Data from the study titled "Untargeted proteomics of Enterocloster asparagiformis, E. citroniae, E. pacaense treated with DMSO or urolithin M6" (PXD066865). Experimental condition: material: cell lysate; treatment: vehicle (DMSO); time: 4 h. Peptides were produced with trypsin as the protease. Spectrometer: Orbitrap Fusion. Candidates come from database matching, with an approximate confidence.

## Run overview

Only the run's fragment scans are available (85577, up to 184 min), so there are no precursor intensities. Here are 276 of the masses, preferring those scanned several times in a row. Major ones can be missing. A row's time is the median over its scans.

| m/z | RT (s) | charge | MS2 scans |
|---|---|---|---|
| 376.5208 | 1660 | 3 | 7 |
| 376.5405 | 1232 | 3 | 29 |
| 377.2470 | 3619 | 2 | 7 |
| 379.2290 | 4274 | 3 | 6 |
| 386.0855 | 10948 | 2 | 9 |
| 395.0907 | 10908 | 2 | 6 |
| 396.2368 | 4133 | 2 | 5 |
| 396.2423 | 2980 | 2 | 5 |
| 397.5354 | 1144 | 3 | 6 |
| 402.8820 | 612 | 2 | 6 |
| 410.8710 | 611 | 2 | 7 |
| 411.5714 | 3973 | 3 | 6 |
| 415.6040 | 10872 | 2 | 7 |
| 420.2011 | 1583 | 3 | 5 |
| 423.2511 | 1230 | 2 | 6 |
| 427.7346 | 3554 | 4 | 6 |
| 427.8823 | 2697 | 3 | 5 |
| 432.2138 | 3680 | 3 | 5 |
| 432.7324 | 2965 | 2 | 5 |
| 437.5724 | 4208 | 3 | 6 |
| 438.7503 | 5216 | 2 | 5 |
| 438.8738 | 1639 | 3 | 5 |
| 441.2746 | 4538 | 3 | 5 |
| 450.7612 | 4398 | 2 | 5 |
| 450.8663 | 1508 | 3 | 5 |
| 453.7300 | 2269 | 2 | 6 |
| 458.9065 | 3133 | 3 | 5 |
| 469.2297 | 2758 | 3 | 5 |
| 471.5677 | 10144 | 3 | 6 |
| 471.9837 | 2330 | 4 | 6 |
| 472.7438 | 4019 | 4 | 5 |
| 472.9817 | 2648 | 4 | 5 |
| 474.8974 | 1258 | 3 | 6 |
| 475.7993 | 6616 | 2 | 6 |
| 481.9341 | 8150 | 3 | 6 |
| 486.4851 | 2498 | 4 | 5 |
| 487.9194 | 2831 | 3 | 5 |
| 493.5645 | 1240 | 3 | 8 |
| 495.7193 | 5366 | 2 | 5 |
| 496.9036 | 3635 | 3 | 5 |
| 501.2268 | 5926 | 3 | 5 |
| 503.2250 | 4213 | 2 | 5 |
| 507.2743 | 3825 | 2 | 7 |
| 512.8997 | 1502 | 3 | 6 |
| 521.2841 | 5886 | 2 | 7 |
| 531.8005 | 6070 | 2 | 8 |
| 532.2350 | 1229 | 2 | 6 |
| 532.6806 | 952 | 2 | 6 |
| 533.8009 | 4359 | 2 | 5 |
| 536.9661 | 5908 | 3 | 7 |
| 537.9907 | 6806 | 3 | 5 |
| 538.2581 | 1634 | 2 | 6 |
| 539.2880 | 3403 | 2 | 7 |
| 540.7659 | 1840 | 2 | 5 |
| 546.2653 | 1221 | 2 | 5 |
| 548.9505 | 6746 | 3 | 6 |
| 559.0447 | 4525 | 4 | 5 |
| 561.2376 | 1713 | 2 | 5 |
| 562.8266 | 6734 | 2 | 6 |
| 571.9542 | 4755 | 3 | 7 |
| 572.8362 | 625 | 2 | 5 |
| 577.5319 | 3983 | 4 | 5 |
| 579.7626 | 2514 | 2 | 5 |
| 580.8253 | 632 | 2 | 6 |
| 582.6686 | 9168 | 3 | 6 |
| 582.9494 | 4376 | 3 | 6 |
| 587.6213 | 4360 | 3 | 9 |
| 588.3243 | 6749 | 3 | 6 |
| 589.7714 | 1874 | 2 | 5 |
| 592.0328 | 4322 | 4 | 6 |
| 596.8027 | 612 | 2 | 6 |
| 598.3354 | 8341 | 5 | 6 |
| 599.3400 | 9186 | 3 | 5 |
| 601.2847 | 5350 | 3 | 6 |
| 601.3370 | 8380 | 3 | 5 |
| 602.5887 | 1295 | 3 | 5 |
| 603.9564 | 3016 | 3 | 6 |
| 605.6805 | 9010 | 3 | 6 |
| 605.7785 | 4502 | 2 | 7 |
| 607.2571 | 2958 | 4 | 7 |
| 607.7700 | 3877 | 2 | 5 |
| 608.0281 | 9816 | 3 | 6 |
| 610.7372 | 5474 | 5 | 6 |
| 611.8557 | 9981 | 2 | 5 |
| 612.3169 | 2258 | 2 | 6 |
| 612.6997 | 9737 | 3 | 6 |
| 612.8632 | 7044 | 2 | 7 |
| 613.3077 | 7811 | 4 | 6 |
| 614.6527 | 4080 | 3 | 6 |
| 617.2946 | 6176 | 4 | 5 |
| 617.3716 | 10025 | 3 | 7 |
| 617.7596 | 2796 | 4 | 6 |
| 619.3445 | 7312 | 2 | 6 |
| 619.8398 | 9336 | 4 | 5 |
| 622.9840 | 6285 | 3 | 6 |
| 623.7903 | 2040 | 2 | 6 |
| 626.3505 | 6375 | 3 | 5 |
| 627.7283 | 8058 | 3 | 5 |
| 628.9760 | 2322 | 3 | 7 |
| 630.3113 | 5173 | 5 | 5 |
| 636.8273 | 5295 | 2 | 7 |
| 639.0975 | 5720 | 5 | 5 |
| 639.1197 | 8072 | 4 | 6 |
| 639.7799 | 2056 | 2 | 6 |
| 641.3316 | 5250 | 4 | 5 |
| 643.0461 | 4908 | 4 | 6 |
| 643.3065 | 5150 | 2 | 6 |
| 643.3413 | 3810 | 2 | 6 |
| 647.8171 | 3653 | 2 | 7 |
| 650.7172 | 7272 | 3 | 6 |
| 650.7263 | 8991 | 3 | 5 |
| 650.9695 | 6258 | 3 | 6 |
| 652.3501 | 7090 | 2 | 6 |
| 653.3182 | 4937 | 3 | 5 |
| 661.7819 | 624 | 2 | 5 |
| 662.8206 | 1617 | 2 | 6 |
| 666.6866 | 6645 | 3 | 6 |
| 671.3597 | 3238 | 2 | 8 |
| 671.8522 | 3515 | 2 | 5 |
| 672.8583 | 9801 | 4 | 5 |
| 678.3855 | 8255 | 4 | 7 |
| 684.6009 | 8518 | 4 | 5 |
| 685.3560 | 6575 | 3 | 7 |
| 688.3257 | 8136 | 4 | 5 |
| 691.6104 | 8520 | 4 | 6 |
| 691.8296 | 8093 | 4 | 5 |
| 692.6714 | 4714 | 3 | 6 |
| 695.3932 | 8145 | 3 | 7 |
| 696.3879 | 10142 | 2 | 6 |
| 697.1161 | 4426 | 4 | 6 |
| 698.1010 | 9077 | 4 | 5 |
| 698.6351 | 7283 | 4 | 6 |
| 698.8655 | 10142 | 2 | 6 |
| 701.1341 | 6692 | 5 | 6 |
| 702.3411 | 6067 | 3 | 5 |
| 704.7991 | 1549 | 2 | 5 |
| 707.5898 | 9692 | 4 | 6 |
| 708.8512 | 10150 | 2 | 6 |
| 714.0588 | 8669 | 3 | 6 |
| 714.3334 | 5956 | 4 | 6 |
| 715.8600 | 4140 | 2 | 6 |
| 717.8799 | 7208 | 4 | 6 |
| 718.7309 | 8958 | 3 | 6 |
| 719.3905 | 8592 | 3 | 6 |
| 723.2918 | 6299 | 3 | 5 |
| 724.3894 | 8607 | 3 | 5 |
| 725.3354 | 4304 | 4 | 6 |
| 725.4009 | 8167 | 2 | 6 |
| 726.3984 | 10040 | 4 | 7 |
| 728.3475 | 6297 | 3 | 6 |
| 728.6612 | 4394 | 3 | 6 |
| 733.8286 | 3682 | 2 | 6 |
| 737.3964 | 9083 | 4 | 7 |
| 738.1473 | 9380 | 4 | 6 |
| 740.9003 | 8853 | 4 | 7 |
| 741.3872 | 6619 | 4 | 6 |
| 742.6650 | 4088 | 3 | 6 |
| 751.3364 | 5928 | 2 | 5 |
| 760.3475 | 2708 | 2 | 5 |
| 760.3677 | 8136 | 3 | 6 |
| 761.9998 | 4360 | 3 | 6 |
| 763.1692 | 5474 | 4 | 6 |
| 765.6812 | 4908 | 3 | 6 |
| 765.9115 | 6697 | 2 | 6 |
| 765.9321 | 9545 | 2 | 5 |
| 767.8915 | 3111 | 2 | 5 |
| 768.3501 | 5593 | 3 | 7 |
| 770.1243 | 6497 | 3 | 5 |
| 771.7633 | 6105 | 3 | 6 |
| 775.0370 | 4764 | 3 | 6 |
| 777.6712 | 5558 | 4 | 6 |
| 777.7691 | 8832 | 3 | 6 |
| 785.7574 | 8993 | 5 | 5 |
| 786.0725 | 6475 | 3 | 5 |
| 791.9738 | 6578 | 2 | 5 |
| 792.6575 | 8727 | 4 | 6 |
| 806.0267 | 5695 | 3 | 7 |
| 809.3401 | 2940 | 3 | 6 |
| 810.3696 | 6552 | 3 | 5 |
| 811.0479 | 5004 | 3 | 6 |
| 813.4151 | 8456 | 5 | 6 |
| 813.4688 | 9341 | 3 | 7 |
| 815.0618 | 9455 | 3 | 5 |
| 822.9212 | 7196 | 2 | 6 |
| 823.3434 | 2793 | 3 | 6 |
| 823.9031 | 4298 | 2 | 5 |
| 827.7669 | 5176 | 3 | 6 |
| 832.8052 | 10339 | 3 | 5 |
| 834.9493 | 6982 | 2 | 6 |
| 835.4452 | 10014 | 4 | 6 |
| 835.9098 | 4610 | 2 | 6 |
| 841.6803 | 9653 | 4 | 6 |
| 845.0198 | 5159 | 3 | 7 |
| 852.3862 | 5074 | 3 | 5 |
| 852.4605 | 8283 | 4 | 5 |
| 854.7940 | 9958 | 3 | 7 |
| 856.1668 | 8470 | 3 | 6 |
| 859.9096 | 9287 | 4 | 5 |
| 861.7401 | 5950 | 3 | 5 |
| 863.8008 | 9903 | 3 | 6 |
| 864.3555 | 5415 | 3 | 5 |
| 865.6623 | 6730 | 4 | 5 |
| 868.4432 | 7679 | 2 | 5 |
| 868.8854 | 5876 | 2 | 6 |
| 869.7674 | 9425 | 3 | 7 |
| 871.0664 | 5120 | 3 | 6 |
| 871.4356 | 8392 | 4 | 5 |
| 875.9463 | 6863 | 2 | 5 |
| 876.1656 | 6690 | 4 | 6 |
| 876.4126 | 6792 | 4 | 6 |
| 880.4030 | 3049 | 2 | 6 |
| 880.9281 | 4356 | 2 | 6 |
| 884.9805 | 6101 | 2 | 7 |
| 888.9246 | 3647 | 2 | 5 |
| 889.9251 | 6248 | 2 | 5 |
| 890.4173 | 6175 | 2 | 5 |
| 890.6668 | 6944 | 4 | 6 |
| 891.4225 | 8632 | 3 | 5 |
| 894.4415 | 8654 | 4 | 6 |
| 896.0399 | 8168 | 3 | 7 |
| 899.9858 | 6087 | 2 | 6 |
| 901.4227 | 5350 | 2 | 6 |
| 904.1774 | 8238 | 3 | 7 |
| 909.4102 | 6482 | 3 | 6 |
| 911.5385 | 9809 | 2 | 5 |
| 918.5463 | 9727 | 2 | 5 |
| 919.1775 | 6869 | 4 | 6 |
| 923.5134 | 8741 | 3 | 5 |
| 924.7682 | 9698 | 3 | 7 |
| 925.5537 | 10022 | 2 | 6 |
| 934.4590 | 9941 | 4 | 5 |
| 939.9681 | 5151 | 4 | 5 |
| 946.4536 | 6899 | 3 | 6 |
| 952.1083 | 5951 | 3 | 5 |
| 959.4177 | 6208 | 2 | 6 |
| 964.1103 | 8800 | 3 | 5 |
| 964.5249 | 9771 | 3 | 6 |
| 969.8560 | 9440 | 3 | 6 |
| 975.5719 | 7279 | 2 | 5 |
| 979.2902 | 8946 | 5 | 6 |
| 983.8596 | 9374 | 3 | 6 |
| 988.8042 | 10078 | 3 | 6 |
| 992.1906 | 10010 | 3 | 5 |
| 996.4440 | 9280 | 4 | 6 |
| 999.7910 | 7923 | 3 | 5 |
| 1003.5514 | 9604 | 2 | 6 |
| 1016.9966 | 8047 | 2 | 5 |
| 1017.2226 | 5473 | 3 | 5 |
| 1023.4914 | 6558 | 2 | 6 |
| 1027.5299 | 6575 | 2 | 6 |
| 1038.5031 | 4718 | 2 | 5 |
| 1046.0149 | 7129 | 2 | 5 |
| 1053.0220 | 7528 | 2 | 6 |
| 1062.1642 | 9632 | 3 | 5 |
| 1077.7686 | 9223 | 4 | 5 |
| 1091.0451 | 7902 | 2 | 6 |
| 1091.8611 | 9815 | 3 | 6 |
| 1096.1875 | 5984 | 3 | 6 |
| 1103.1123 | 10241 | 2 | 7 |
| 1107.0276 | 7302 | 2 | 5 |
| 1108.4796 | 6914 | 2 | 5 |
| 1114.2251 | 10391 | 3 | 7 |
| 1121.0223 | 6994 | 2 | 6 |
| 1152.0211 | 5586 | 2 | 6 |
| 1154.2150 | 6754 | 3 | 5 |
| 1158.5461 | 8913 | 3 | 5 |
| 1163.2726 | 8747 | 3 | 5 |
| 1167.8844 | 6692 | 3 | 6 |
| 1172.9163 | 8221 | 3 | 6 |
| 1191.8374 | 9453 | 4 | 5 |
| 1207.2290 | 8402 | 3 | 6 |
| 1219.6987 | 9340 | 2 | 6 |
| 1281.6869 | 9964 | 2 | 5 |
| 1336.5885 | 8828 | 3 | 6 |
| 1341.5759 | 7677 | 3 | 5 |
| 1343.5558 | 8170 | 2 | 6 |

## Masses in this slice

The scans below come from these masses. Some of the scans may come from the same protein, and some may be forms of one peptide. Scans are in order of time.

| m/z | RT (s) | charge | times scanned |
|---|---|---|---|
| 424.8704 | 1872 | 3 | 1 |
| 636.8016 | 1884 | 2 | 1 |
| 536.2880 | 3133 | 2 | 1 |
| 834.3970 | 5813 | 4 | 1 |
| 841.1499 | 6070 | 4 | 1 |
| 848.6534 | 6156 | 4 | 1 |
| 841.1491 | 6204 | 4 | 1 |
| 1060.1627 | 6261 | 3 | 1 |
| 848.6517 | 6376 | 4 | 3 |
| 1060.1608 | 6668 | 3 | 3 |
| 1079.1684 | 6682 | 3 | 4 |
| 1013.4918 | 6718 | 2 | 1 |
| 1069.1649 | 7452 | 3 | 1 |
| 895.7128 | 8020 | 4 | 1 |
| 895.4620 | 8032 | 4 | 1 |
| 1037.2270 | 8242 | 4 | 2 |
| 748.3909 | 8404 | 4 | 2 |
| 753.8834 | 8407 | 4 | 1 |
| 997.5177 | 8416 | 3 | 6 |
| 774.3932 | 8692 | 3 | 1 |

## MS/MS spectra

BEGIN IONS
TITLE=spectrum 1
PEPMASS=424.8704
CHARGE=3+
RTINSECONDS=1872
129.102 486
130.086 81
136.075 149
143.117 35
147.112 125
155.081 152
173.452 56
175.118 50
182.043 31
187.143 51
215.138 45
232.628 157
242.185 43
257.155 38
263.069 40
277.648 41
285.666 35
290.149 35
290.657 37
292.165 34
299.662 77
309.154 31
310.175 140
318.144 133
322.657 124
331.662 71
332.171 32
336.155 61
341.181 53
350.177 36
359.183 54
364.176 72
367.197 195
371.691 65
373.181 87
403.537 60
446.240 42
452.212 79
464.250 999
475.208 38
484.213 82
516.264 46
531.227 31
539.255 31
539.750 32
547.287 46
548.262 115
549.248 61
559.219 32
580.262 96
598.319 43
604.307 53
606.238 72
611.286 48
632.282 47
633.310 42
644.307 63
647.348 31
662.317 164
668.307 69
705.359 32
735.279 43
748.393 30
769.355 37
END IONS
Annotation: {"147.112": "y1", "310.175": "y2", "367.197": "y3", "464.250": "y4", "232.628": "y4++", "611.286": "y5", "668.307": "y6", "769.355": "y7", "580.262": "y10++", "242.185": "b2", "662.317": "b6", "331.662": "b6++", "129.102": "y1-H2O", "130.086": "y1-NH3", "292.165": "y2-H2O", "446.240": "y4-H2O", "547.287": "y5-CH4SO", "604.307": "y6-CH4SO", "705.359": "y7-CH4SO", "548.262": "y10-CH4SO++", "598.319": "b6-CH4SO", "644.307": "b6-H2O", "322.657": "b6-H2O++", "403.537": "p-CH4SO+++", "155.081": "int. PG", "263.069": "int. DM(+15.99)", "318.144": "int. PGY", "136.075": "imm(Y)"}
Interpretation: LKDM(+15.99)TGM(+15.99)PGYK 99%
Protein: Pyruvate synthase (nifJ, C0D1Y1, [Clostridium] asparagiforme)

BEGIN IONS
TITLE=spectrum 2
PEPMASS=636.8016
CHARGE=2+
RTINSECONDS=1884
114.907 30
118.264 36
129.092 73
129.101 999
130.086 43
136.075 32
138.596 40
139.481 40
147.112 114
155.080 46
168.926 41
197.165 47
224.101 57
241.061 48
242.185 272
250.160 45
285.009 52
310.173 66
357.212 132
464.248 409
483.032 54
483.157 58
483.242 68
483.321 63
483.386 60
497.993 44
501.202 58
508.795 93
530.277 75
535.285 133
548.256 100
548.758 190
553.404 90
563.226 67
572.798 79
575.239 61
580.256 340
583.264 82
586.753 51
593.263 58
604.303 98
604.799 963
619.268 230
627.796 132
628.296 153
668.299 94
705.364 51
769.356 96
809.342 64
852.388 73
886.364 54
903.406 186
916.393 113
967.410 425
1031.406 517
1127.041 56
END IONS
The same neutral mass as scan 1, in a different charge state and at about the same time. Shared peaks include scan 1's b2, y1, y2, y4, y6, y7 and y10++.
Annotation: {"147.112": "y1", "310.173": "y2", "464.248": "y4", "668.299": "y6", "769.356": "y7", "916.393": "y8", "1031.406": "y9", "580.256": "y10++", "242.185": "b2", "357.212": "b3", "809.342": "b7", "129.101": "y1-H2O", "130.086": "y1-NH3", "604.303": "y6-CH4SO", "852.388": "y8-CH4SO", "967.410": "y9-CH4SO", "548.256": "y10-CH4SO++", "604.799": "p-CH4SO++", "627.796": "p-H2O++", "628.296": "p-NH3++", "136.075": "imm(Y)"}
Interpretation: LKDM(+15.99)TGM(+15.99)PGYK 99%
Protein: Pyruvate synthase (nifJ, C0D1Y1, [Clostridium] asparagiforme)

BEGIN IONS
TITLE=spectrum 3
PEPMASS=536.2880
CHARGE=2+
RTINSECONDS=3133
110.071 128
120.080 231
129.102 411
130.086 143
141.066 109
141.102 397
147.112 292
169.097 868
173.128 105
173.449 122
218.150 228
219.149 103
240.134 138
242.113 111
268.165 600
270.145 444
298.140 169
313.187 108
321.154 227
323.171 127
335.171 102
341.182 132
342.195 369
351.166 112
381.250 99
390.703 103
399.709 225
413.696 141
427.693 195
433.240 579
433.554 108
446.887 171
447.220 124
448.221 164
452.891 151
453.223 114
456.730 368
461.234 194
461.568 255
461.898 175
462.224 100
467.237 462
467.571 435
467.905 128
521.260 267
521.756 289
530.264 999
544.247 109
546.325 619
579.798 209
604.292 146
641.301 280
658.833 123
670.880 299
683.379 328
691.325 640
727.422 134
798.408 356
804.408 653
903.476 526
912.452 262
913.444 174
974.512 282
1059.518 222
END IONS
Annotation: {"147.112": "y1", "218.150": "y2", "604.292": "y6", "691.325": "y7", "804.408": "y8", "903.476": "y9", "974.512": "y10", "169.097": "b2", "268.165": "b3", "381.250": "b4", "129.102": "y1-H2O", "130.086": "y1-NH3", "141.102": "a2"}
Interpretation: PAVLSADEAAK 99%
Protein: Pyruvate synthase (nifJ, C0D1Y1, [Clostridium] asparagiforme)

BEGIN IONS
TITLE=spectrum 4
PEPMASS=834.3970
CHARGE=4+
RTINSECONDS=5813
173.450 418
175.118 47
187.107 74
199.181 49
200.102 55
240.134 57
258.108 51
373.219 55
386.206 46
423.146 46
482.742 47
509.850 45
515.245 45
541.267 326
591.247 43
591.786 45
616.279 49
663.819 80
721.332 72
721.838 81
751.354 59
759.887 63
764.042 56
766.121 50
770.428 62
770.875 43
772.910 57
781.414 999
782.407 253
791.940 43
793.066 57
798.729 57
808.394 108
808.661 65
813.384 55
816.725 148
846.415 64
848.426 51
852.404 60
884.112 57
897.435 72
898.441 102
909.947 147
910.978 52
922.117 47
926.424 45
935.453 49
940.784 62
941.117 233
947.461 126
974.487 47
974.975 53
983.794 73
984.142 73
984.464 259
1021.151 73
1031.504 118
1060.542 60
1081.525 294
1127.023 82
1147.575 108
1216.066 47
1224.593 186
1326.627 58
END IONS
Annotation: {"175.118": "y1", "897.435": "y8", "1081.525": "y10", "541.267": "y10++", "591.786": "y11++", "1326.627": "y13", "663.819": "y13++", "721.332": "y14++", "770.875": "y15++", "852.404": "y16++", "751.354": "y21+++", "1224.593": "y23++", "816.725": "y23+++", "940.784": "y27+++", "983.794": "y28+++", "187.107": "b2", "386.206": "b4", "515.245": "b5", "984.464": "b10", "947.461": "b18++", "1216.066": "y23-NH3++", "240.134": "b3-H2O", "721.838": "y14++ iso1"}
Interpretation: VSAQEGN(+0.98)SLPVSAFKDYVDGSTPSGSSAYEKR 80% or another sequence or form 20%
Protein: Pyruvate synthase (nifJ, C0D1Y1, [Clostridium] asparagiforme), if the peptide is right

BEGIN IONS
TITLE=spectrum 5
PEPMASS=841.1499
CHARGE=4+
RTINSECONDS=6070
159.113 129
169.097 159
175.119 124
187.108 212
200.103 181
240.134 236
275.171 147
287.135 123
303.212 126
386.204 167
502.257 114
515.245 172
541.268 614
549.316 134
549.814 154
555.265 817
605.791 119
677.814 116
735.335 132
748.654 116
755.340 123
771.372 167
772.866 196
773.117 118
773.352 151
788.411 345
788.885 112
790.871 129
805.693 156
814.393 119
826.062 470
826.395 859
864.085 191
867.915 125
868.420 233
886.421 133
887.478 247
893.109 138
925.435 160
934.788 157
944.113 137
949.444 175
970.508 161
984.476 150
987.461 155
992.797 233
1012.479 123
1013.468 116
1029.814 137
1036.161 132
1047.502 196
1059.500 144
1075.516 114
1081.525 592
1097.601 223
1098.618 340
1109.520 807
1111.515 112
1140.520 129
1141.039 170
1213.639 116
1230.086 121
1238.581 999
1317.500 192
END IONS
Annotation: {"175.119": "y1", "303.212": "y2", "868.420": "y7", "925.435": "y8", "1012.479": "y9", "1109.520": "y10", "555.265": "y10++", "605.791": "y11++", "677.814": "y13++", "735.335": "y14++", "1140.520": "y21++", "1238.581": "y23++", "826.062": "y23+++", "992.797": "y28+++", "187.108": "b2", "386.204": "b4", "515.245": "b5", "773.352": "b8", "886.421": "b9", "1230.086": "y23-NH3++", "169.097": "b2-H2O", "240.134": "b3-H2O", "755.340": "b8-H2O", "159.113": "a2", "200.103": "int. AQ", "287.135": "int. SAQ", "826.395": "y23+++ iso1"}
Interpretation: VSAQEGNSLPVSAFKDYVDGSTPSGSS(+27.99)AYEKR 20% or VSAQEGNSLPVSAFKDYVDGSTPSGS(+27.99)SAYEKR 20% or another sequence or form 60%
These differ only in where the modification sits.
Protein: Pyruvate synthase (nifJ, C0D1Y1, [Clostridium] asparagiforme), if the peptide is right

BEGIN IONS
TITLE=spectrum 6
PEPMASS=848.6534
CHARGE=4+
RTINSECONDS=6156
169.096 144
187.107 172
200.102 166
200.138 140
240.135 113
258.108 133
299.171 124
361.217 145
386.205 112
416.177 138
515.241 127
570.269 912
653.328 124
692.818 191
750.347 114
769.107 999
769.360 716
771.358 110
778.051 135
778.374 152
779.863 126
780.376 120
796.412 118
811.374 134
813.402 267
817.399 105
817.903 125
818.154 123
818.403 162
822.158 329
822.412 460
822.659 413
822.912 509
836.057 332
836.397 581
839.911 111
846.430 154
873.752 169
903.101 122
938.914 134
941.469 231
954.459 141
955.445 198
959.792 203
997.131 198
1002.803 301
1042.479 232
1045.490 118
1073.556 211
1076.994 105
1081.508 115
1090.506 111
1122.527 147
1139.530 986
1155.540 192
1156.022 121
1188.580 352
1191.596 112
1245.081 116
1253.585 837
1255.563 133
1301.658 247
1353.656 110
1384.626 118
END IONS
Annotation: {"361.217": "y2", "653.328": "y4", "955.445": "y8", "1042.479": "y9", "1139.530": "y10", "570.269": "y10++", "1384.626": "y13", "692.818": "y13++", "750.347": "y14++", "938.914": "y17++", "1155.540": "y21++", "1253.585": "y23++", "836.057": "y23+++", "873.752": "y24+++", "1353.656": "y25++", "959.792": "y27+++", "1002.803": "y28+++", "1045.490": "y29+++", "187.107": "b2", "386.205": "b4", "515.241": "b5", "1122.527": "y10-NH3", "1245.081": "y23-NH3++", "169.096": "b2-H2O", "240.135": "b3-H2O", "200.102": "int. AQ", "258.108": "int. QE", "416.177": "int. SAQE", "836.397": "y23+++ iso1"}
Interpretation: VSAQEGNSLPVSAFKDYVDGSTPSGSSAYEK(+58.01)R 75% or another sequence or form 25%
Protein: Pyruvate synthase (nifJ, C0D1Y1, [Clostridium] asparagiforme), if the peptide is right

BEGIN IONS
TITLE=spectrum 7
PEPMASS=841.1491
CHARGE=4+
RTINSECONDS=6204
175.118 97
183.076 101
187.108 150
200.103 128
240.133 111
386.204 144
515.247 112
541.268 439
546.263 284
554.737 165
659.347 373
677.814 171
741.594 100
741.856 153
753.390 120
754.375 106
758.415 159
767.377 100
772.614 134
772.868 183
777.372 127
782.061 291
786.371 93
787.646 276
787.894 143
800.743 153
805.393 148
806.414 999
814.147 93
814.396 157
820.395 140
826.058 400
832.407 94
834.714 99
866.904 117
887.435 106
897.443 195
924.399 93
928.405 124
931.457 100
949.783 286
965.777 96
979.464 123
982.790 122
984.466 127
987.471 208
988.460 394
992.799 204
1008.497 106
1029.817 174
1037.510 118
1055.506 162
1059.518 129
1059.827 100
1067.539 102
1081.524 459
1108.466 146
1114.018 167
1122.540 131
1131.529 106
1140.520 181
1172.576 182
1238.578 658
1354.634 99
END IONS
Annotation: {"175.118": "y1", "753.390": "y6", "897.443": "y8", "984.466": "y9", "1081.524": "y10", "541.268": "y10++", "1354.634": "y13", "677.814": "y13++", "1140.520": "y21++", "1238.578": "y23++", "826.058": "y23+++", "949.783": "y27+++", "992.799": "y28+++", "187.108": "b2", "386.204": "b4", "515.247": "b5", "1131.529": "y21-H2O++", "240.133": "b3-H2O"}
Interpretation: VSAQEGNSLPVSAFKDYVDGS(+27.99)TPSGSSAYEKR 30% or VSAQEGNSLPVSAFKDYVDGST(+27.99)PSGSSAYEKR 10% or another sequence or form 60%
These differ only in where the modification sits.
Protein: Pyruvate synthase (nifJ, C0D1Y1, [Clostridium] asparagiforme), if the peptide is right

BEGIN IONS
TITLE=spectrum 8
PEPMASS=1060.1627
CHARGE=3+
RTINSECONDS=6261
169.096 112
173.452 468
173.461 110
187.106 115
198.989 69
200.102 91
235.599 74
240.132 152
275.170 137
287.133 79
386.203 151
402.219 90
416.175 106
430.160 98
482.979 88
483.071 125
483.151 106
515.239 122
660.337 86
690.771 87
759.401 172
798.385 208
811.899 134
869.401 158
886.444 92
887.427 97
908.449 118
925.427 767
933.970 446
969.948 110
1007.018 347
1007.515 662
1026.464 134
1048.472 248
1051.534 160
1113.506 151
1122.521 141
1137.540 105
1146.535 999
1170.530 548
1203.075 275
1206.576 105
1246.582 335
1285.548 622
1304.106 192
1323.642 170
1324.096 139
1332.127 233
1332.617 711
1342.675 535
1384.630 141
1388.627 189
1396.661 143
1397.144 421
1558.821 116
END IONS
Annotation: {"925.427": "y9", "1026.464": "y10", "1113.506": "y11", "1170.530": "y12", "1285.548": "y13", "1384.630": "y14", "1048.472": "y20++", "1146.535": "y22++", "1203.075": "y23++", "1246.582": "y24++", "1304.106": "y25++", "1332.617": "y26++", "1397.144": "y27++", "187.106": "b2", "386.203": "b4", "515.239": "b5", "1137.540": "y22-H2O++", "1324.096": "y26-NH3++", "1388.627": "y27-NH3++", "169.096": "b2-H2O", "240.132": "b3-H2O", "869.401": "b9-H2O", "200.102": "int. AQ", "287.133": "int. SAQ", "416.175": "int. SAQE"}
Interpretation: VSAQEGN(+0.98)SLPVSAFKDYVDGSTPSGSSAYEK 90%
Protein: Pyruvate synthase (nifJ, C0D1Y1, [Clostridium] asparagiforme)

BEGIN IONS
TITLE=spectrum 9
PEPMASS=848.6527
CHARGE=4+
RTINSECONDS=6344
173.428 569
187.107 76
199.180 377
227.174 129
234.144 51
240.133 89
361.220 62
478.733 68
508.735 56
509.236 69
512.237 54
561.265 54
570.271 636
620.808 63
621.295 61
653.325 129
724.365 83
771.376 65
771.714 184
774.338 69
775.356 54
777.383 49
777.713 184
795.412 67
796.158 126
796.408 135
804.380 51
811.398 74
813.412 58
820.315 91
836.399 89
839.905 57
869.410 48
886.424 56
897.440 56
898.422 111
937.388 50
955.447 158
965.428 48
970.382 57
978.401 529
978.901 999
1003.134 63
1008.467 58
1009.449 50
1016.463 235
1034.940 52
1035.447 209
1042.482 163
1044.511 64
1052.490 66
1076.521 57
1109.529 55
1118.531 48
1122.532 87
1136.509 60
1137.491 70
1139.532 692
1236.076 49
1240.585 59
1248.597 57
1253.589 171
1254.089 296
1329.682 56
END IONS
Annotation: {"361.220": "y2", "653.325": "y4", "724.365": "y5", "811.398": "y6", "898.422": "y7", "955.447": "y8", "1042.482": "y9", "1139.532": "y10", "570.271": "y10++", "1240.585": "y11", "1253.589": "y23++", "187.107": "b2", "886.424": "b9", "897.440": "b17++", "1076.521": "b21++", "561.265": "y10-H2O++", "240.133": "b3-H2O", "869.410": "b9-NH3", "1118.531": "b22-NH3++", "1254.089": "y23++ iso1"}
Interpretation: VSAQEGNSLPVSAFKDYVDGSTPSGSSAYEK(+58.01)R 40% or another sequence or form 60%
Protein: Pyruvate synthase (nifJ, C0D1Y1, [Clostridium] asparagiforme), if the peptide is right

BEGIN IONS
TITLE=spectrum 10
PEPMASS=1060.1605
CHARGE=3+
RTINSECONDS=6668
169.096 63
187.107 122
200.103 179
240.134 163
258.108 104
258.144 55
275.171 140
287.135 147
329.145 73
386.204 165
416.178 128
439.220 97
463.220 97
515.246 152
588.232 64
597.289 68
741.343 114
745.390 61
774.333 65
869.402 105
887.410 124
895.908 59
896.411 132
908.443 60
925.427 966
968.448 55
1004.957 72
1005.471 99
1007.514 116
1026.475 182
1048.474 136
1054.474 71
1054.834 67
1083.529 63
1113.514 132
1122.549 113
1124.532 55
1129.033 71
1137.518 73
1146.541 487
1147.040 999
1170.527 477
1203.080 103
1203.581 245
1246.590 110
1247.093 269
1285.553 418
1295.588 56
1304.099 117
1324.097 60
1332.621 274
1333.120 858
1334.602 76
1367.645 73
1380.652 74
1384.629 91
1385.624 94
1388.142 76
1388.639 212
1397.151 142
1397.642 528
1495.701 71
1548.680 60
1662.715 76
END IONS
Same precursor as scan 8, but 7 min later. Shared peaks include scan 8's y14, y20++, y22++, y23++, y24++, y25++, y26++ and y27++.
Annotation: {"439.220": "y3", "597.289": "y5", "741.343": "y7", "925.427": "y9", "463.220": "y9++", "1026.475": "y10", "1113.514": "y11", "1170.527": "y12", "1285.553": "y13", "1384.629": "y14", "1662.715": "y16", "895.908": "y17++", "1004.957": "y19++", "1048.474": "y20++", "1146.541": "y22++", "1203.080": "y23++", "1246.590": "y24++", "1304.099": "y25++", "1332.621": "y26++", "1397.151": "y27++", "187.107": "b2", "258.144": "b3", "386.204": "b4", "515.246": "b5", "774.333": "b8", "887.410": "b9", "1083.529": "b11", "1137.518": "y22-H2O++", "1295.588": "y25-NH3++", "1324.097": "y26-NH3++", "1388.142": "y27-H2O++", "1388.639": "y27-NH3++", "169.096": "b2-H2O", "240.134": "b3-H2O", "869.402": "b9-H2O", "1054.474": "p-NH3+++", "200.103": "int. AQ", "258.108": "int. QE", "287.135": "int. SAQ", "329.145": "int. AQE", "416.178": "int. SAQE", "1147.040": "y22++ iso1", "1203.581": "y23++ iso1", "1247.093": "y24++ iso1", "1385.624": "y14 iso1"}
Interpretation: VSAQEGN(+0.98)SLPVSAFKDYVDGSTPSGSSAYEK 95%
Protein: Pyruvate synthase (nifJ, C0D1Y1, [Clostridium] asparagiforme)

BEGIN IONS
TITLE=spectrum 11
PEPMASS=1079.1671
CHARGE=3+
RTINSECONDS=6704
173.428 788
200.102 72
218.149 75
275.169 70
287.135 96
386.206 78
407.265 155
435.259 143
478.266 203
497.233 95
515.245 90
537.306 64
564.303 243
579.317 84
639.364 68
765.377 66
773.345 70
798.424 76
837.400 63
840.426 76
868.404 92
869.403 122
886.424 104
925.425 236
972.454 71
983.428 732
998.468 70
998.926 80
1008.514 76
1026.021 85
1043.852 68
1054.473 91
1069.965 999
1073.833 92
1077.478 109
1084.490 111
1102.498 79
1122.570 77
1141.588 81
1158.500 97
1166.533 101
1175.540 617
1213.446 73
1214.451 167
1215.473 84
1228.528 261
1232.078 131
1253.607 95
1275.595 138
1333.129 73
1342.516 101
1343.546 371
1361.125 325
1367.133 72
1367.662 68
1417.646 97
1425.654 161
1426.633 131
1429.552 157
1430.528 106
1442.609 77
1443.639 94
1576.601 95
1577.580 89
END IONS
Annotation: -
Interpretation: unassigned

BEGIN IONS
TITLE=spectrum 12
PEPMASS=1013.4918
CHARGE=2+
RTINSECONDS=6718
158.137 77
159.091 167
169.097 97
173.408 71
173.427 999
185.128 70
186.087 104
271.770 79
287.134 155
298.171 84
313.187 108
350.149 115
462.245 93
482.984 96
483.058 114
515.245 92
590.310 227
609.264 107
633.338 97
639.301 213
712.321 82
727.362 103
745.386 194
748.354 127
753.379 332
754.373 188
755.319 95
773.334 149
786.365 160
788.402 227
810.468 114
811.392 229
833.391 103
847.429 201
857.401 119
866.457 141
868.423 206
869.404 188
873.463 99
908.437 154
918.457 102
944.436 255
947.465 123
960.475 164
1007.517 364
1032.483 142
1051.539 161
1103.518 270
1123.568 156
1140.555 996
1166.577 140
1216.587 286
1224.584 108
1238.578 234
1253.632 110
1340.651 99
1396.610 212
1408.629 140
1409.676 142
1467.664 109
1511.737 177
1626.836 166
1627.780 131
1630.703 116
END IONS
Annotation: {"639.301": "y5", "786.365": "y6", "857.401": "y7", "944.436": "y8", "1140.555": "y10", "1253.632": "y11", "1340.651": "y12", "1511.737": "y14", "515.245": "b5", "773.334": "b8", "169.097": "b2-H2O", "755.319": "b8-H2O", "868.423": "b9-H2O", "869.404": "b9-NH3", "287.134": "int. SAQ"}
Interpretation: VSAQEGNSLPVSAFKDYVD 90%
Protein: Pyruvate synthase (nifJ, C0D1Y1, [Clostridium] asparagiforme)

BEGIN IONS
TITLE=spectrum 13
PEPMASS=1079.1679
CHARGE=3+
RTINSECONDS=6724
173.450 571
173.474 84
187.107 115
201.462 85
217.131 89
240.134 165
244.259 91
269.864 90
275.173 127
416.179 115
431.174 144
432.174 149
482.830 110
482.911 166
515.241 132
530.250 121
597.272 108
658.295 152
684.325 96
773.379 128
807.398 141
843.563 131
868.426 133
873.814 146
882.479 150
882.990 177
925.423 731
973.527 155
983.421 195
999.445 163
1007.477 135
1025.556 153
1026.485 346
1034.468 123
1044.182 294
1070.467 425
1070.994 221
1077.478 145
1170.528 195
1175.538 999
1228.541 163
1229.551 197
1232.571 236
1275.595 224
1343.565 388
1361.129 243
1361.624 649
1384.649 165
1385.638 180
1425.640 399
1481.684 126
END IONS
Annotation: -
Interpretation: no reliable match

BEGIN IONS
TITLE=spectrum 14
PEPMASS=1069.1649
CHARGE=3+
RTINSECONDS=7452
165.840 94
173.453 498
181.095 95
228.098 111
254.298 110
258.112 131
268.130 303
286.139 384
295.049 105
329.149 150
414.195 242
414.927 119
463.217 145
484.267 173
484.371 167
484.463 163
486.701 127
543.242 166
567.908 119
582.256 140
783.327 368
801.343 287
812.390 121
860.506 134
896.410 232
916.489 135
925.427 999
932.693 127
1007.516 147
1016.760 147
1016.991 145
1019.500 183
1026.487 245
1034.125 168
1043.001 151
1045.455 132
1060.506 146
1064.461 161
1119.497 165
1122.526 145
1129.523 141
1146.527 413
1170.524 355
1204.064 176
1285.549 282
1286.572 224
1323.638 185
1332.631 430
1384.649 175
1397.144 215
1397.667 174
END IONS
Annotation: {"925.427": "y9", "463.217": "y9++", "1026.487": "y10", "1170.524": "y12", "1285.549": "y13", "1384.649": "y14", "1146.527": "y22++", "286.139": "b3", "414.195": "b4", "543.242": "b5", "801.343": "b8", "1323.638": "y26-NH3++", "268.130": "b3-H2O", "582.256": "b6-H2O", "783.327": "b8-H2O", "896.410": "b9-H2O", "1397.667": "b14-H2O"}
Interpretation: (+27.99)-VSAQEGNSLPVSAFKDYVDGSTPSGSSAYEK 35% or another sequence or form 65%
Protein: Pyruvate synthase (nifJ, C0D1Y1, [Clostridium] asparagiforme), if the peptide is right

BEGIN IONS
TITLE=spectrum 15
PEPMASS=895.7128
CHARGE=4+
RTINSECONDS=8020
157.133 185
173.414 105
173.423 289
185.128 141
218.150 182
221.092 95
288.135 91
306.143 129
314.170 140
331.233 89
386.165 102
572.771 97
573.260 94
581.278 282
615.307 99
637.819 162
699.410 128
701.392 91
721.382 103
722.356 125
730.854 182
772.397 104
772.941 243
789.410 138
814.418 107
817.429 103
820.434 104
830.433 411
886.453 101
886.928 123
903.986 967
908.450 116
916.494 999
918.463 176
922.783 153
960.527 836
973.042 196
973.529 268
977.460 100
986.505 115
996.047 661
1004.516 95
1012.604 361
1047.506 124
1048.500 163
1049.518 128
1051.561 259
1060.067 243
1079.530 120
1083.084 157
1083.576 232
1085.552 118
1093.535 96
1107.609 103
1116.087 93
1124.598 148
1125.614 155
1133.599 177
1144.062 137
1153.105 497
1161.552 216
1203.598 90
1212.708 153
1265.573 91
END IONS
Annotation: {"218.150": "y2", "331.233": "y3", "1012.604": "y9", "1212.708": "y11", "699.410": "y13++", "772.941": "y14++", "903.986": "y16++", "960.527": "y17++", "996.047": "y18++", "1060.067": "y19++", "1124.598": "y20++", "1153.105": "y21++", "185.128": "b2", "314.170": "b3", "789.410": "b7", "918.463": "b8", "1047.506": "b9", "1161.552": "b10", "581.278": "b10++", "637.819": "b11++", "730.854": "b13++", "886.928": "b16++", "1051.561": "y19-NH3++", "1116.087": "y20-NH3++", "772.397": "b7-NH3", "572.771": "b10-NH3++", "157.133": "a2", "386.165": "int. GEQA"}
Interpretation: ALEM(+15.99)KSLEENLGEQAIFDFGQSLPVKEEVLAK picked at isotope +1 99%
Protein: Pyruvate synthase (nifJ, C0D1Y1, [Clostridium] asparagiforme)

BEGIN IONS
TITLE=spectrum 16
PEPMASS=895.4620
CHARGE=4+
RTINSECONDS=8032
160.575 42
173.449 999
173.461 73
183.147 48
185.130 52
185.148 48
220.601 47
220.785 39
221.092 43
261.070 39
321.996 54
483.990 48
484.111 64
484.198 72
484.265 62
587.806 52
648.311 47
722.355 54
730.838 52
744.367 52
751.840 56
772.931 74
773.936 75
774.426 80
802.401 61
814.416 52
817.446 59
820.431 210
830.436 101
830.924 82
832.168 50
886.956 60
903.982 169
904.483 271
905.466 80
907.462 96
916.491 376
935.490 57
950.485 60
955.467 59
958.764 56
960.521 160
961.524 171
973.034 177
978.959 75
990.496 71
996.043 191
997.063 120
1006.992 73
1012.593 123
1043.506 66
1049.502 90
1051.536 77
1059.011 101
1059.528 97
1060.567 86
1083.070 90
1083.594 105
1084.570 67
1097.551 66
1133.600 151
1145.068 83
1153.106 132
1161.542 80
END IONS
Annotation: {"1012.593": "y9", "772.931": "y14++", "830.436": "y15++", "903.982": "y16++", "960.521": "y17++", "996.043": "y18++", "1153.106": "y21++", "185.130": "b2", "1161.542": "b10", "730.838": "b13++", "886.956": "b16++", "904.483": "y16++ iso1"}
Interpretation: ALEM(+15.99)KSLEENLGEQAIFDFGQSLPVKEEVLAK 90%
Protein: Pyruvate synthase (nifJ, C0D1Y1, [Clostridium] asparagiforme)

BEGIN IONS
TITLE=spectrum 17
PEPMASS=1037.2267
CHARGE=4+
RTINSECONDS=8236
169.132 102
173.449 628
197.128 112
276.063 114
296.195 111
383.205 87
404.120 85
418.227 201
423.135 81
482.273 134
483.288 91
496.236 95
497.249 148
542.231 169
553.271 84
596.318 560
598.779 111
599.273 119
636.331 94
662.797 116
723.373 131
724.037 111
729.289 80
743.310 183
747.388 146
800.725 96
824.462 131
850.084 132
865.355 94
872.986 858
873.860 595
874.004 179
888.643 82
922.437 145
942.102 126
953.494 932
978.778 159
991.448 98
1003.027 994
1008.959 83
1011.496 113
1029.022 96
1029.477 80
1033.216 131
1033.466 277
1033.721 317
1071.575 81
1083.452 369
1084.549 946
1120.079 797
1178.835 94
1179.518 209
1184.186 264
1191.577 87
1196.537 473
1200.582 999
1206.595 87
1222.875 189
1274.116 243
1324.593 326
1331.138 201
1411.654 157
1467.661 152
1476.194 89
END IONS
Annotation: {"418.227": "y4", "824.462": "y16++", "872.986": "y17++", "953.494": "y18++", "1003.027": "y19++", "1084.549": "y20++", "723.373": "y20+++", "1120.079": "y21++", "1200.582": "y22++", "800.725": "y22+++", "1274.116": "y23++", "1331.138": "y24++", "1411.654": "y25++", "1184.186": "y31+++", "197.128": "b2", "296.195": "b3", "482.273": "b4", "596.318": "b5", "922.437": "b8", "1083.452": "b9", "1196.537": "b10", "1324.593": "b11", "1191.577": "y22-H2O++", "1179.518": "b10-NH3", "169.132": "a2", "276.063": "int. NC[+58.0055]", "404.120": "int. QC[+58.0055]N", "497.249": "int. VWNP", "729.289": "int. PDNC[+58.0055]IQ"}
Interpretation: PVVWNPDNC[+58.0055]IQC[+58.0055]NFC[+58.0055]AYVC[+58.0055]PHAVIRPAVLSADEAAK 50% or VPVWNPDNC[+58.0055]IQC[+58.0055]NFC[+58.0055]AYVC[+58.0055]PHAVIRPAVLSADEAAK 20% or another sequence or form 30%
The peaks leave doubt about the order of one residue pair.

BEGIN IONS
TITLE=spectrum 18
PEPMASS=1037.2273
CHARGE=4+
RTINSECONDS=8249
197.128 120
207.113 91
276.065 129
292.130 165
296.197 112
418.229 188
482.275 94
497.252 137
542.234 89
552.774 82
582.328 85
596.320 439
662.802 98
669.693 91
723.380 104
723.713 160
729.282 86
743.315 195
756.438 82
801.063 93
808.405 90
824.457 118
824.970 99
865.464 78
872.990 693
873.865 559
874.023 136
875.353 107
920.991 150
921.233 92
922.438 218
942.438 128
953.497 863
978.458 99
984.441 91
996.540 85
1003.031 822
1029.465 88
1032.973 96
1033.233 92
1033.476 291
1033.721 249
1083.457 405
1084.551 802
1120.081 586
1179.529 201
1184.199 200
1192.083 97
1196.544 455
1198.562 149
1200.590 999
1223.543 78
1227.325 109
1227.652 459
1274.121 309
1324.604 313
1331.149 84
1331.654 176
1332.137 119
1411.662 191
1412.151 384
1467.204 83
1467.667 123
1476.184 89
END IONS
Annotation: {"418.229": "y4", "824.457": "y16++", "872.990": "y17++", "582.328": "y17+++", "953.497": "y18++", "1003.031": "y19++", "1084.551": "y20++", "723.380": "y20+++", "1120.081": "y21++", "1200.590": "y22++", "1274.121": "y23++", "1331.149": "y24++", "1411.662": "y25++", "1184.199": "y31+++", "197.128": "b2", "296.197": "b3", "482.275": "b4", "596.320": "b5", "808.405": "b7", "922.438": "b8", "1083.457": "b9", "1196.544": "b10", "1324.604": "b11", "1192.083": "y22-NH3++", "1179.529": "b10-NH3", "1032.973": "p-NH3++++", "276.065": "int. NC[+58.0055]", "497.252": "int. VWNP", "723.713": "y20+++ iso1", "1331.654": "y24++ iso1"}
Interpretation: PVVWNPDNC[+58.0055]IQC[+58.0055]NFC[+58.0055]AYVC[+58.0055]PHAVIRPAVLSADEAAK 45% or VPVWNPDNC[+58.0055]IQC[+58.0055]NFC[+58.0055]AYVC[+58.0055]PHAVIRPAVLSADEAAK 30% or another sequence or form 25%
The peaks leave doubt about the order of one residue pair.

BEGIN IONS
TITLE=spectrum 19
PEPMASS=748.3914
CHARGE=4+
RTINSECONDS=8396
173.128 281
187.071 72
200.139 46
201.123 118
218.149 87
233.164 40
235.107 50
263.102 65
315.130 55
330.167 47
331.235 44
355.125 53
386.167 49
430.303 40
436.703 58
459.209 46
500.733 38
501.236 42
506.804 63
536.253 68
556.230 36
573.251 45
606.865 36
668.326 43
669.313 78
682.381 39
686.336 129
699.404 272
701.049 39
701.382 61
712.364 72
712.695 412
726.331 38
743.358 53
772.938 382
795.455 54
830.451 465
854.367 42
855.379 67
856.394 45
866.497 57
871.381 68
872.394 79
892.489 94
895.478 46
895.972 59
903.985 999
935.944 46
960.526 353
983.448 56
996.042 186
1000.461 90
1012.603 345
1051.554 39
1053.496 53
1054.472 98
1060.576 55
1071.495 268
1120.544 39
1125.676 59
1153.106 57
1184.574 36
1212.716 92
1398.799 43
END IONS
Against scan 16, this peptide measures about 588.28 Da lighter. The peaks in common include that scan's y9, y14++, y15++, y16++, y17++, y18++ and y21++. Moved by the same mass: that scan's b10 to 573.251 (b5 here).
Annotation: {"218.149": "y2", "331.235": "y3", "430.303": "y4", "1012.603": "y9", "506.804": "y9++", "1125.676": "y10", "1212.716": "y11", "606.865": "y11++", "699.404": "y13++", "772.938": "y14++", "830.451": "y15++", "903.985": "y16++", "960.526": "y17++", "996.042": "y18++", "1153.106": "y21++", "201.123": "b2", "330.167": "b3", "459.209": "b4", "573.251": "b5", "686.336": "b6", "743.358": "b7", "872.394": "b8", "1000.461": "b9", "1071.495": "b10", "1184.574": "b11", "200.139": "y2-H2O", "895.478": "y16-NH3++", "1051.554": "y19-NH3++", "556.230": "b5-NH3", "668.326": "b6-H2O", "669.313": "b6-NH3", "726.331": "b7-NH3", "855.379": "b8-NH3", "1053.496": "b10-H2O", "1054.472": "b10-NH3", "173.128": "a2", "187.071": "int. GE", "235.107": "int. FD-CO", "263.102": "int. FD", "315.130": "int. GEQ", "386.167": "int. GEQA", "682.381": "int. PVKEEV", "895.972": "y16-NH3++ iso1"}
Interpretation: SLEENLGEQAIFDFGQSLPVKEEVLAK 99%
Protein: Pyruvate synthase (nifJ, C0D1Y1, [Clostridium] asparagiforme)

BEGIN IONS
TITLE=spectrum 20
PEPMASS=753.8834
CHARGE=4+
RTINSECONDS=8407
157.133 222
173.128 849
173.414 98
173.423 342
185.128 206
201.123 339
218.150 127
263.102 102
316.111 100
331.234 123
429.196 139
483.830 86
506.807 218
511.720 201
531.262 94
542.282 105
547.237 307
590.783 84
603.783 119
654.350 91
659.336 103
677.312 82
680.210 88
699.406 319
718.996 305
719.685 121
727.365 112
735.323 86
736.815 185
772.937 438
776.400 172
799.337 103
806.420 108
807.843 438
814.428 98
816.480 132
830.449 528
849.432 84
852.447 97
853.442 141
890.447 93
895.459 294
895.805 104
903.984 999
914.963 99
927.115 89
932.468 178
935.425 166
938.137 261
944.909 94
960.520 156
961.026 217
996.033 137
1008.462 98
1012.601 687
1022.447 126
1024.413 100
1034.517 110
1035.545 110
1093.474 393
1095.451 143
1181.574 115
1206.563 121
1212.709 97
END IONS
Compared with scan 19, the neutral mass is about 21.97 Da heavier. Recurring here: scan 19's y9, y9++, y11, y13++, y14++, y15++, y16++ and y17++. Moved by the same mass: scan 19's b9 to 1022.447, b10 to 1093.474, b11 to 1206.563.
Annotation: {"218.150": "y2", "331.234": "y3", "816.480": "y7", "1012.601": "y9", "506.807": "y9++", "1212.709": "y11", "699.406": "y13++", "772.937": "y14++", "830.449": "y15++", "903.984": "y16++", "960.520": "y17++", "776.400": "y21+++", "938.137": "y25+++", "201.123": "b2", "1022.447": "b9", "1093.474": "b10", "1206.563": "b11", "173.128": "a2", "157.133": "int. AI-CO", "185.128": "int. AI", "263.102": "int. FD", "961.026": "y17++ iso1"}
Interpretation: SLEENLGEQAIFDFGQSLPVKEEVLAK + a sodium ion in place of a proton (+21.982 Da) (site open) 90%
Protein: Pyruvate synthase (nifJ, C0D1Y1, [Clostridium] asparagiforme)

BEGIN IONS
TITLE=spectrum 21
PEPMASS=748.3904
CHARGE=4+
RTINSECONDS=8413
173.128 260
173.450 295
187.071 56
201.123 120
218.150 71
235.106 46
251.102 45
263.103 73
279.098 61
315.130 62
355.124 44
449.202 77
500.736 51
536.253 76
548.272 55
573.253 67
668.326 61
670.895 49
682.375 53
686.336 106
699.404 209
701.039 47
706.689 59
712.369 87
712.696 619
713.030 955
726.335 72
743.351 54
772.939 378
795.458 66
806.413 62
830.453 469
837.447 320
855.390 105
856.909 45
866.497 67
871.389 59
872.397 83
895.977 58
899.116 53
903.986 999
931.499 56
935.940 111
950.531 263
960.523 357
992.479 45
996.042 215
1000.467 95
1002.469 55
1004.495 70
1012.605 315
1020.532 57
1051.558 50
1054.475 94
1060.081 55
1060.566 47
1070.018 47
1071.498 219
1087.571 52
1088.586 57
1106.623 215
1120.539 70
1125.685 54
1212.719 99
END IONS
The same precursor as scan 19 and at about the same time. The peaks in common include that scan's y10, y11, y13++, y14++, y15++, y16++, y17++ and y18++.
Annotation: {"218.150": "y2", "1012.605": "y9", "1125.685": "y10", "1212.719": "y11", "670.895": "y12++", "699.404": "y13++", "772.939": "y14++", "830.453": "y15++", "903.986": "y16++", "960.523": "y17++", "996.042": "y18++", "1060.081": "y19++", "201.123": "b2", "573.253": "b5", "686.336": "b6", "743.351": "b7", "872.397": "b8", "1000.467": "b9", "1071.498": "b10", "1051.558": "y19-NH3++", "668.326": "b6-H2O", "726.335": "b7-NH3", "1054.475": "b10-NH3", "173.128": "a2", "187.071": "int. GE", "235.106": "int. FD-CO", "263.103": "int. FD", "315.130": "int. GEQ", "682.375": "int. PVKEEV"}
Interpretation: SLEENLGEQAIFDFGQSLPVKEEVLAK 99%
Protein: Pyruvate synthase (nifJ, C0D1Y1, [Clostridium] asparagiforme)

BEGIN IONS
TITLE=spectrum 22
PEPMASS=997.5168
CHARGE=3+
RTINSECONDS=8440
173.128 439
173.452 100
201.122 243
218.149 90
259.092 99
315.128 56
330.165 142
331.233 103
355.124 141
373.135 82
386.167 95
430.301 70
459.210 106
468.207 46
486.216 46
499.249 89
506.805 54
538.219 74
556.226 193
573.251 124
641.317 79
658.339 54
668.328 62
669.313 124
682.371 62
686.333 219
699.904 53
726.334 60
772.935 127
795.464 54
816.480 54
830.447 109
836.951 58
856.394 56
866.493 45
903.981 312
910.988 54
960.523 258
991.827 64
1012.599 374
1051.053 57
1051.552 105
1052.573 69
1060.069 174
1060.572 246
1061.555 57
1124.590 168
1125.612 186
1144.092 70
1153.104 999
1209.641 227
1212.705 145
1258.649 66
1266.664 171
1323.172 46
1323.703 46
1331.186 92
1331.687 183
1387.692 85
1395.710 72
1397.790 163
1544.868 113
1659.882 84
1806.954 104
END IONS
The same neutral mass as scan 21, in a different charge state and at about the same time. Recurring here: that scan's y2, y9, y11, y14++, y15++, y16++, y17++ and y19++.
Annotation: {"218.149": "y2", "331.233": "y3", "430.301": "y4", "816.480": "y7", "1012.599": "y9", "506.805": "y9++", "1212.705": "y11", "1397.790": "y13", "1544.868": "y14", "772.935": "y14++", "1659.882": "y15", "830.447": "y15++", "1806.954": "y16", "903.981": "y16++", "960.523": "y17++", "1060.069": "y19++", "1124.590": "y20++", "1153.104": "y21++", "1209.641": "y22++", "1266.664": "y23++", "1331.186": "y24++", "1395.710": "y25++", "201.122": "b2", "330.165": "b3", "459.210": "b4", "573.251": "b5", "686.333": "b6", "1051.552": "y19-NH3++", "1144.092": "y21-H2O++", "556.226": "b5-NH3", "668.328": "b6-H2O", "669.313": "b6-NH3", "726.334": "b7-NH3", "173.128": "a2", "658.339": "a6", "259.092": "int. EE", "315.128": "int. GEQ", "355.124": "int. EEN-H2O", "373.135": "int. EEN", "386.167": "int. GEQA", "486.216": "int. LEEN", "682.371": "int. PVKEEV", "1060.572": "y19++ iso1", "1331.687": "y24++ iso1"}
Interpretation: SLEENLGEQAIFDFGQSLPVKEEVLAK 99%
Protein: Pyruvate synthase (nifJ, C0D1Y1, [Clostridium] asparagiforme)

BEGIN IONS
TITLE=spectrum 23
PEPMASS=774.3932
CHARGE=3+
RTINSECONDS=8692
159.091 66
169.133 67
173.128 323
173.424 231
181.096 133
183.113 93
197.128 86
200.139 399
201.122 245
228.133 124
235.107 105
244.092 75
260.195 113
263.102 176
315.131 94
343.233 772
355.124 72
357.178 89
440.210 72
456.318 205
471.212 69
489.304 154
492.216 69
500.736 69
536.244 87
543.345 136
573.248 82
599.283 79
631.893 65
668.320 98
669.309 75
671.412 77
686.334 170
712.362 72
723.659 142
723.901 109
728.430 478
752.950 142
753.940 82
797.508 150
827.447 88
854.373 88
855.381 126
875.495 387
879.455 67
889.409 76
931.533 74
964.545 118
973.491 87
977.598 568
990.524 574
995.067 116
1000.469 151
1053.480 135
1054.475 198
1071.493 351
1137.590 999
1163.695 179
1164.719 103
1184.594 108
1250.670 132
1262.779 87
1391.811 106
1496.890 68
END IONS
Compared with scan 22, this peptide measures about 669.37 Da lighter. Shared peaks include scan 22's b2, b5 and b6. Shifted by that mass: that scan's y9 to 343.233 (y3 here), y11 to 543.345 (y5 here), y13 to 728.430 (y7 here), y14 to 875.495 (y8 here), y15 to 990.524 (y9 here).
Annotation: {"343.233": "y3", "456.318": "y4", "543.345": "y5", "671.412": "y6", "728.430": "y7", "875.495": "y8", "990.524": "y9", "1137.590": "y10", "1250.670": "y11", "201.122": "b2", "573.248": "b5", "686.334": "b6", "1000.469": "b9", "1071.493": "b10", "973.491": "y9-NH3", "183.113": "b2-H2O", "668.320": "b6-H2O", "669.309": "b6-NH3", "855.381": "b8-NH3", "1053.480": "b10-H2O", "1054.475": "b10-NH3", "173.128": "a2", "169.133": "int. PV-CO", "197.128": "int. PV", "200.139": "int. NL-CO", "228.133": "int. NL", "235.107": "int. FD-CO", "244.092": "int. EN", "263.102": "int. FD", "315.131": "int. GEQ", "357.178": "int. ENL"}
Interpretation: SLEENLGEQAIFDFGQSLPVK 99%
Protein: Pyruvate synthase (nifJ, C0D1Y1, [Clostridium] asparagiforme)

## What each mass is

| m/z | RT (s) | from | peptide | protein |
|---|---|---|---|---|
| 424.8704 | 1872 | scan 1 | LKDM(+15.99)TGM(+15.99)PGYK | nifJ |
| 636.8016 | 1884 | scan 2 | LKDM(+15.99)TGM(+15.99)PGYK | nifJ |
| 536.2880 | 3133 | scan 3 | PAVLSADEAAK | nifJ |
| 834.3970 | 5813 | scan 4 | VSAQEGN(+0.98)SLPVSAFKDYVDGSTPSGSSAYEKR (uncertain) | nifJ, if the peptide is right |
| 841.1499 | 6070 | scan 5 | VSAQEGNSLPVSAFKDYVDGSTPSGSS(+27.99)AYEKR (only a guess) | nifJ, if the peptide is right |
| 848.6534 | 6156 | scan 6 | VSAQEGNSLPVSAFKDYVDGSTPSGSSAYEK(+58.01)R (uncertain) | nifJ, if the peptide is right |
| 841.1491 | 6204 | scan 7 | VSAQEGNSLPVSAFKDYVDGS(+27.99)TPSGSSAYEKR (only a guess) | nifJ, if the peptide is right |
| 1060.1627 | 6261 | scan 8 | VSAQEGN(+0.98)SLPVSAFKDYVDGSTPSGSSAYEK | nifJ |
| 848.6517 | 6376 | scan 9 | VSAQEGNSLPVSAFKDYVDGSTPSGSSAYEK(+58.01)R (only a guess) | nifJ, if the peptide is right |
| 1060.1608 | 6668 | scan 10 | VSAQEGN(+0.98)SLPVSAFKDYVDGSTPSGSSAYEK | nifJ |
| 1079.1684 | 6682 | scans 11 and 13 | unlabelled | - |
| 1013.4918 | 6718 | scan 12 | VSAQEGNSLPVSAFKDYVD | nifJ |
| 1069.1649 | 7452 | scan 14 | (+27.99)-VSAQEGNSLPVSAFKDYVDGSTPSGSSAYEK (only a guess) | nifJ, if the peptide is right |
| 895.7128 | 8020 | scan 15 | ALEM(+15.99)KSLEENLGEQAIFDFGQSLPVKEEVLAK picked at isotope +1 | nifJ |
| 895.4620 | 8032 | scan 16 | ALEM(+15.99)KSLEENLGEQAIFDFGQSLPVKEEVLAK | nifJ |
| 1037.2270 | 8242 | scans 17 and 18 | PVVWNPDNC[+58.0055]IQC[+58.0055]NFC[+58.0055]AYVC[+58.0055]PHAVIRPAVLSADEAAK (uncertain) | - |
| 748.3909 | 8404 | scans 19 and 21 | SLEENLGEQAIFDFGQSLPVKEEVLAK | nifJ |
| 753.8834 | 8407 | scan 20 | SLEENLGEQAIFDFGQSLPVKEEVLAK + a sodium ion in place of a proton (+21.982 Da) (site open) | nifJ |
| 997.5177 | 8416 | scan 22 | SLEENLGEQAIFDFGQSLPVKEEVLAK | nifJ |
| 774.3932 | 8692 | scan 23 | SLEENLGEQAIFDFGQSLPVK | nifJ |

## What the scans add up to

- Scans 1, 2, 3, 8, 10, 12, 15, 16, 19, 20, 21, 22 and 23: 7 peptides of Pyruvate synthase (nifJ, C0D1Y1, [Clostridium] asparagiforme). These scans cover residues 187-217, 249-259, 266-276 and 304-335 of its 716 residues. Scans 4, 5, 6, 7, 9 and 14 may belong here too.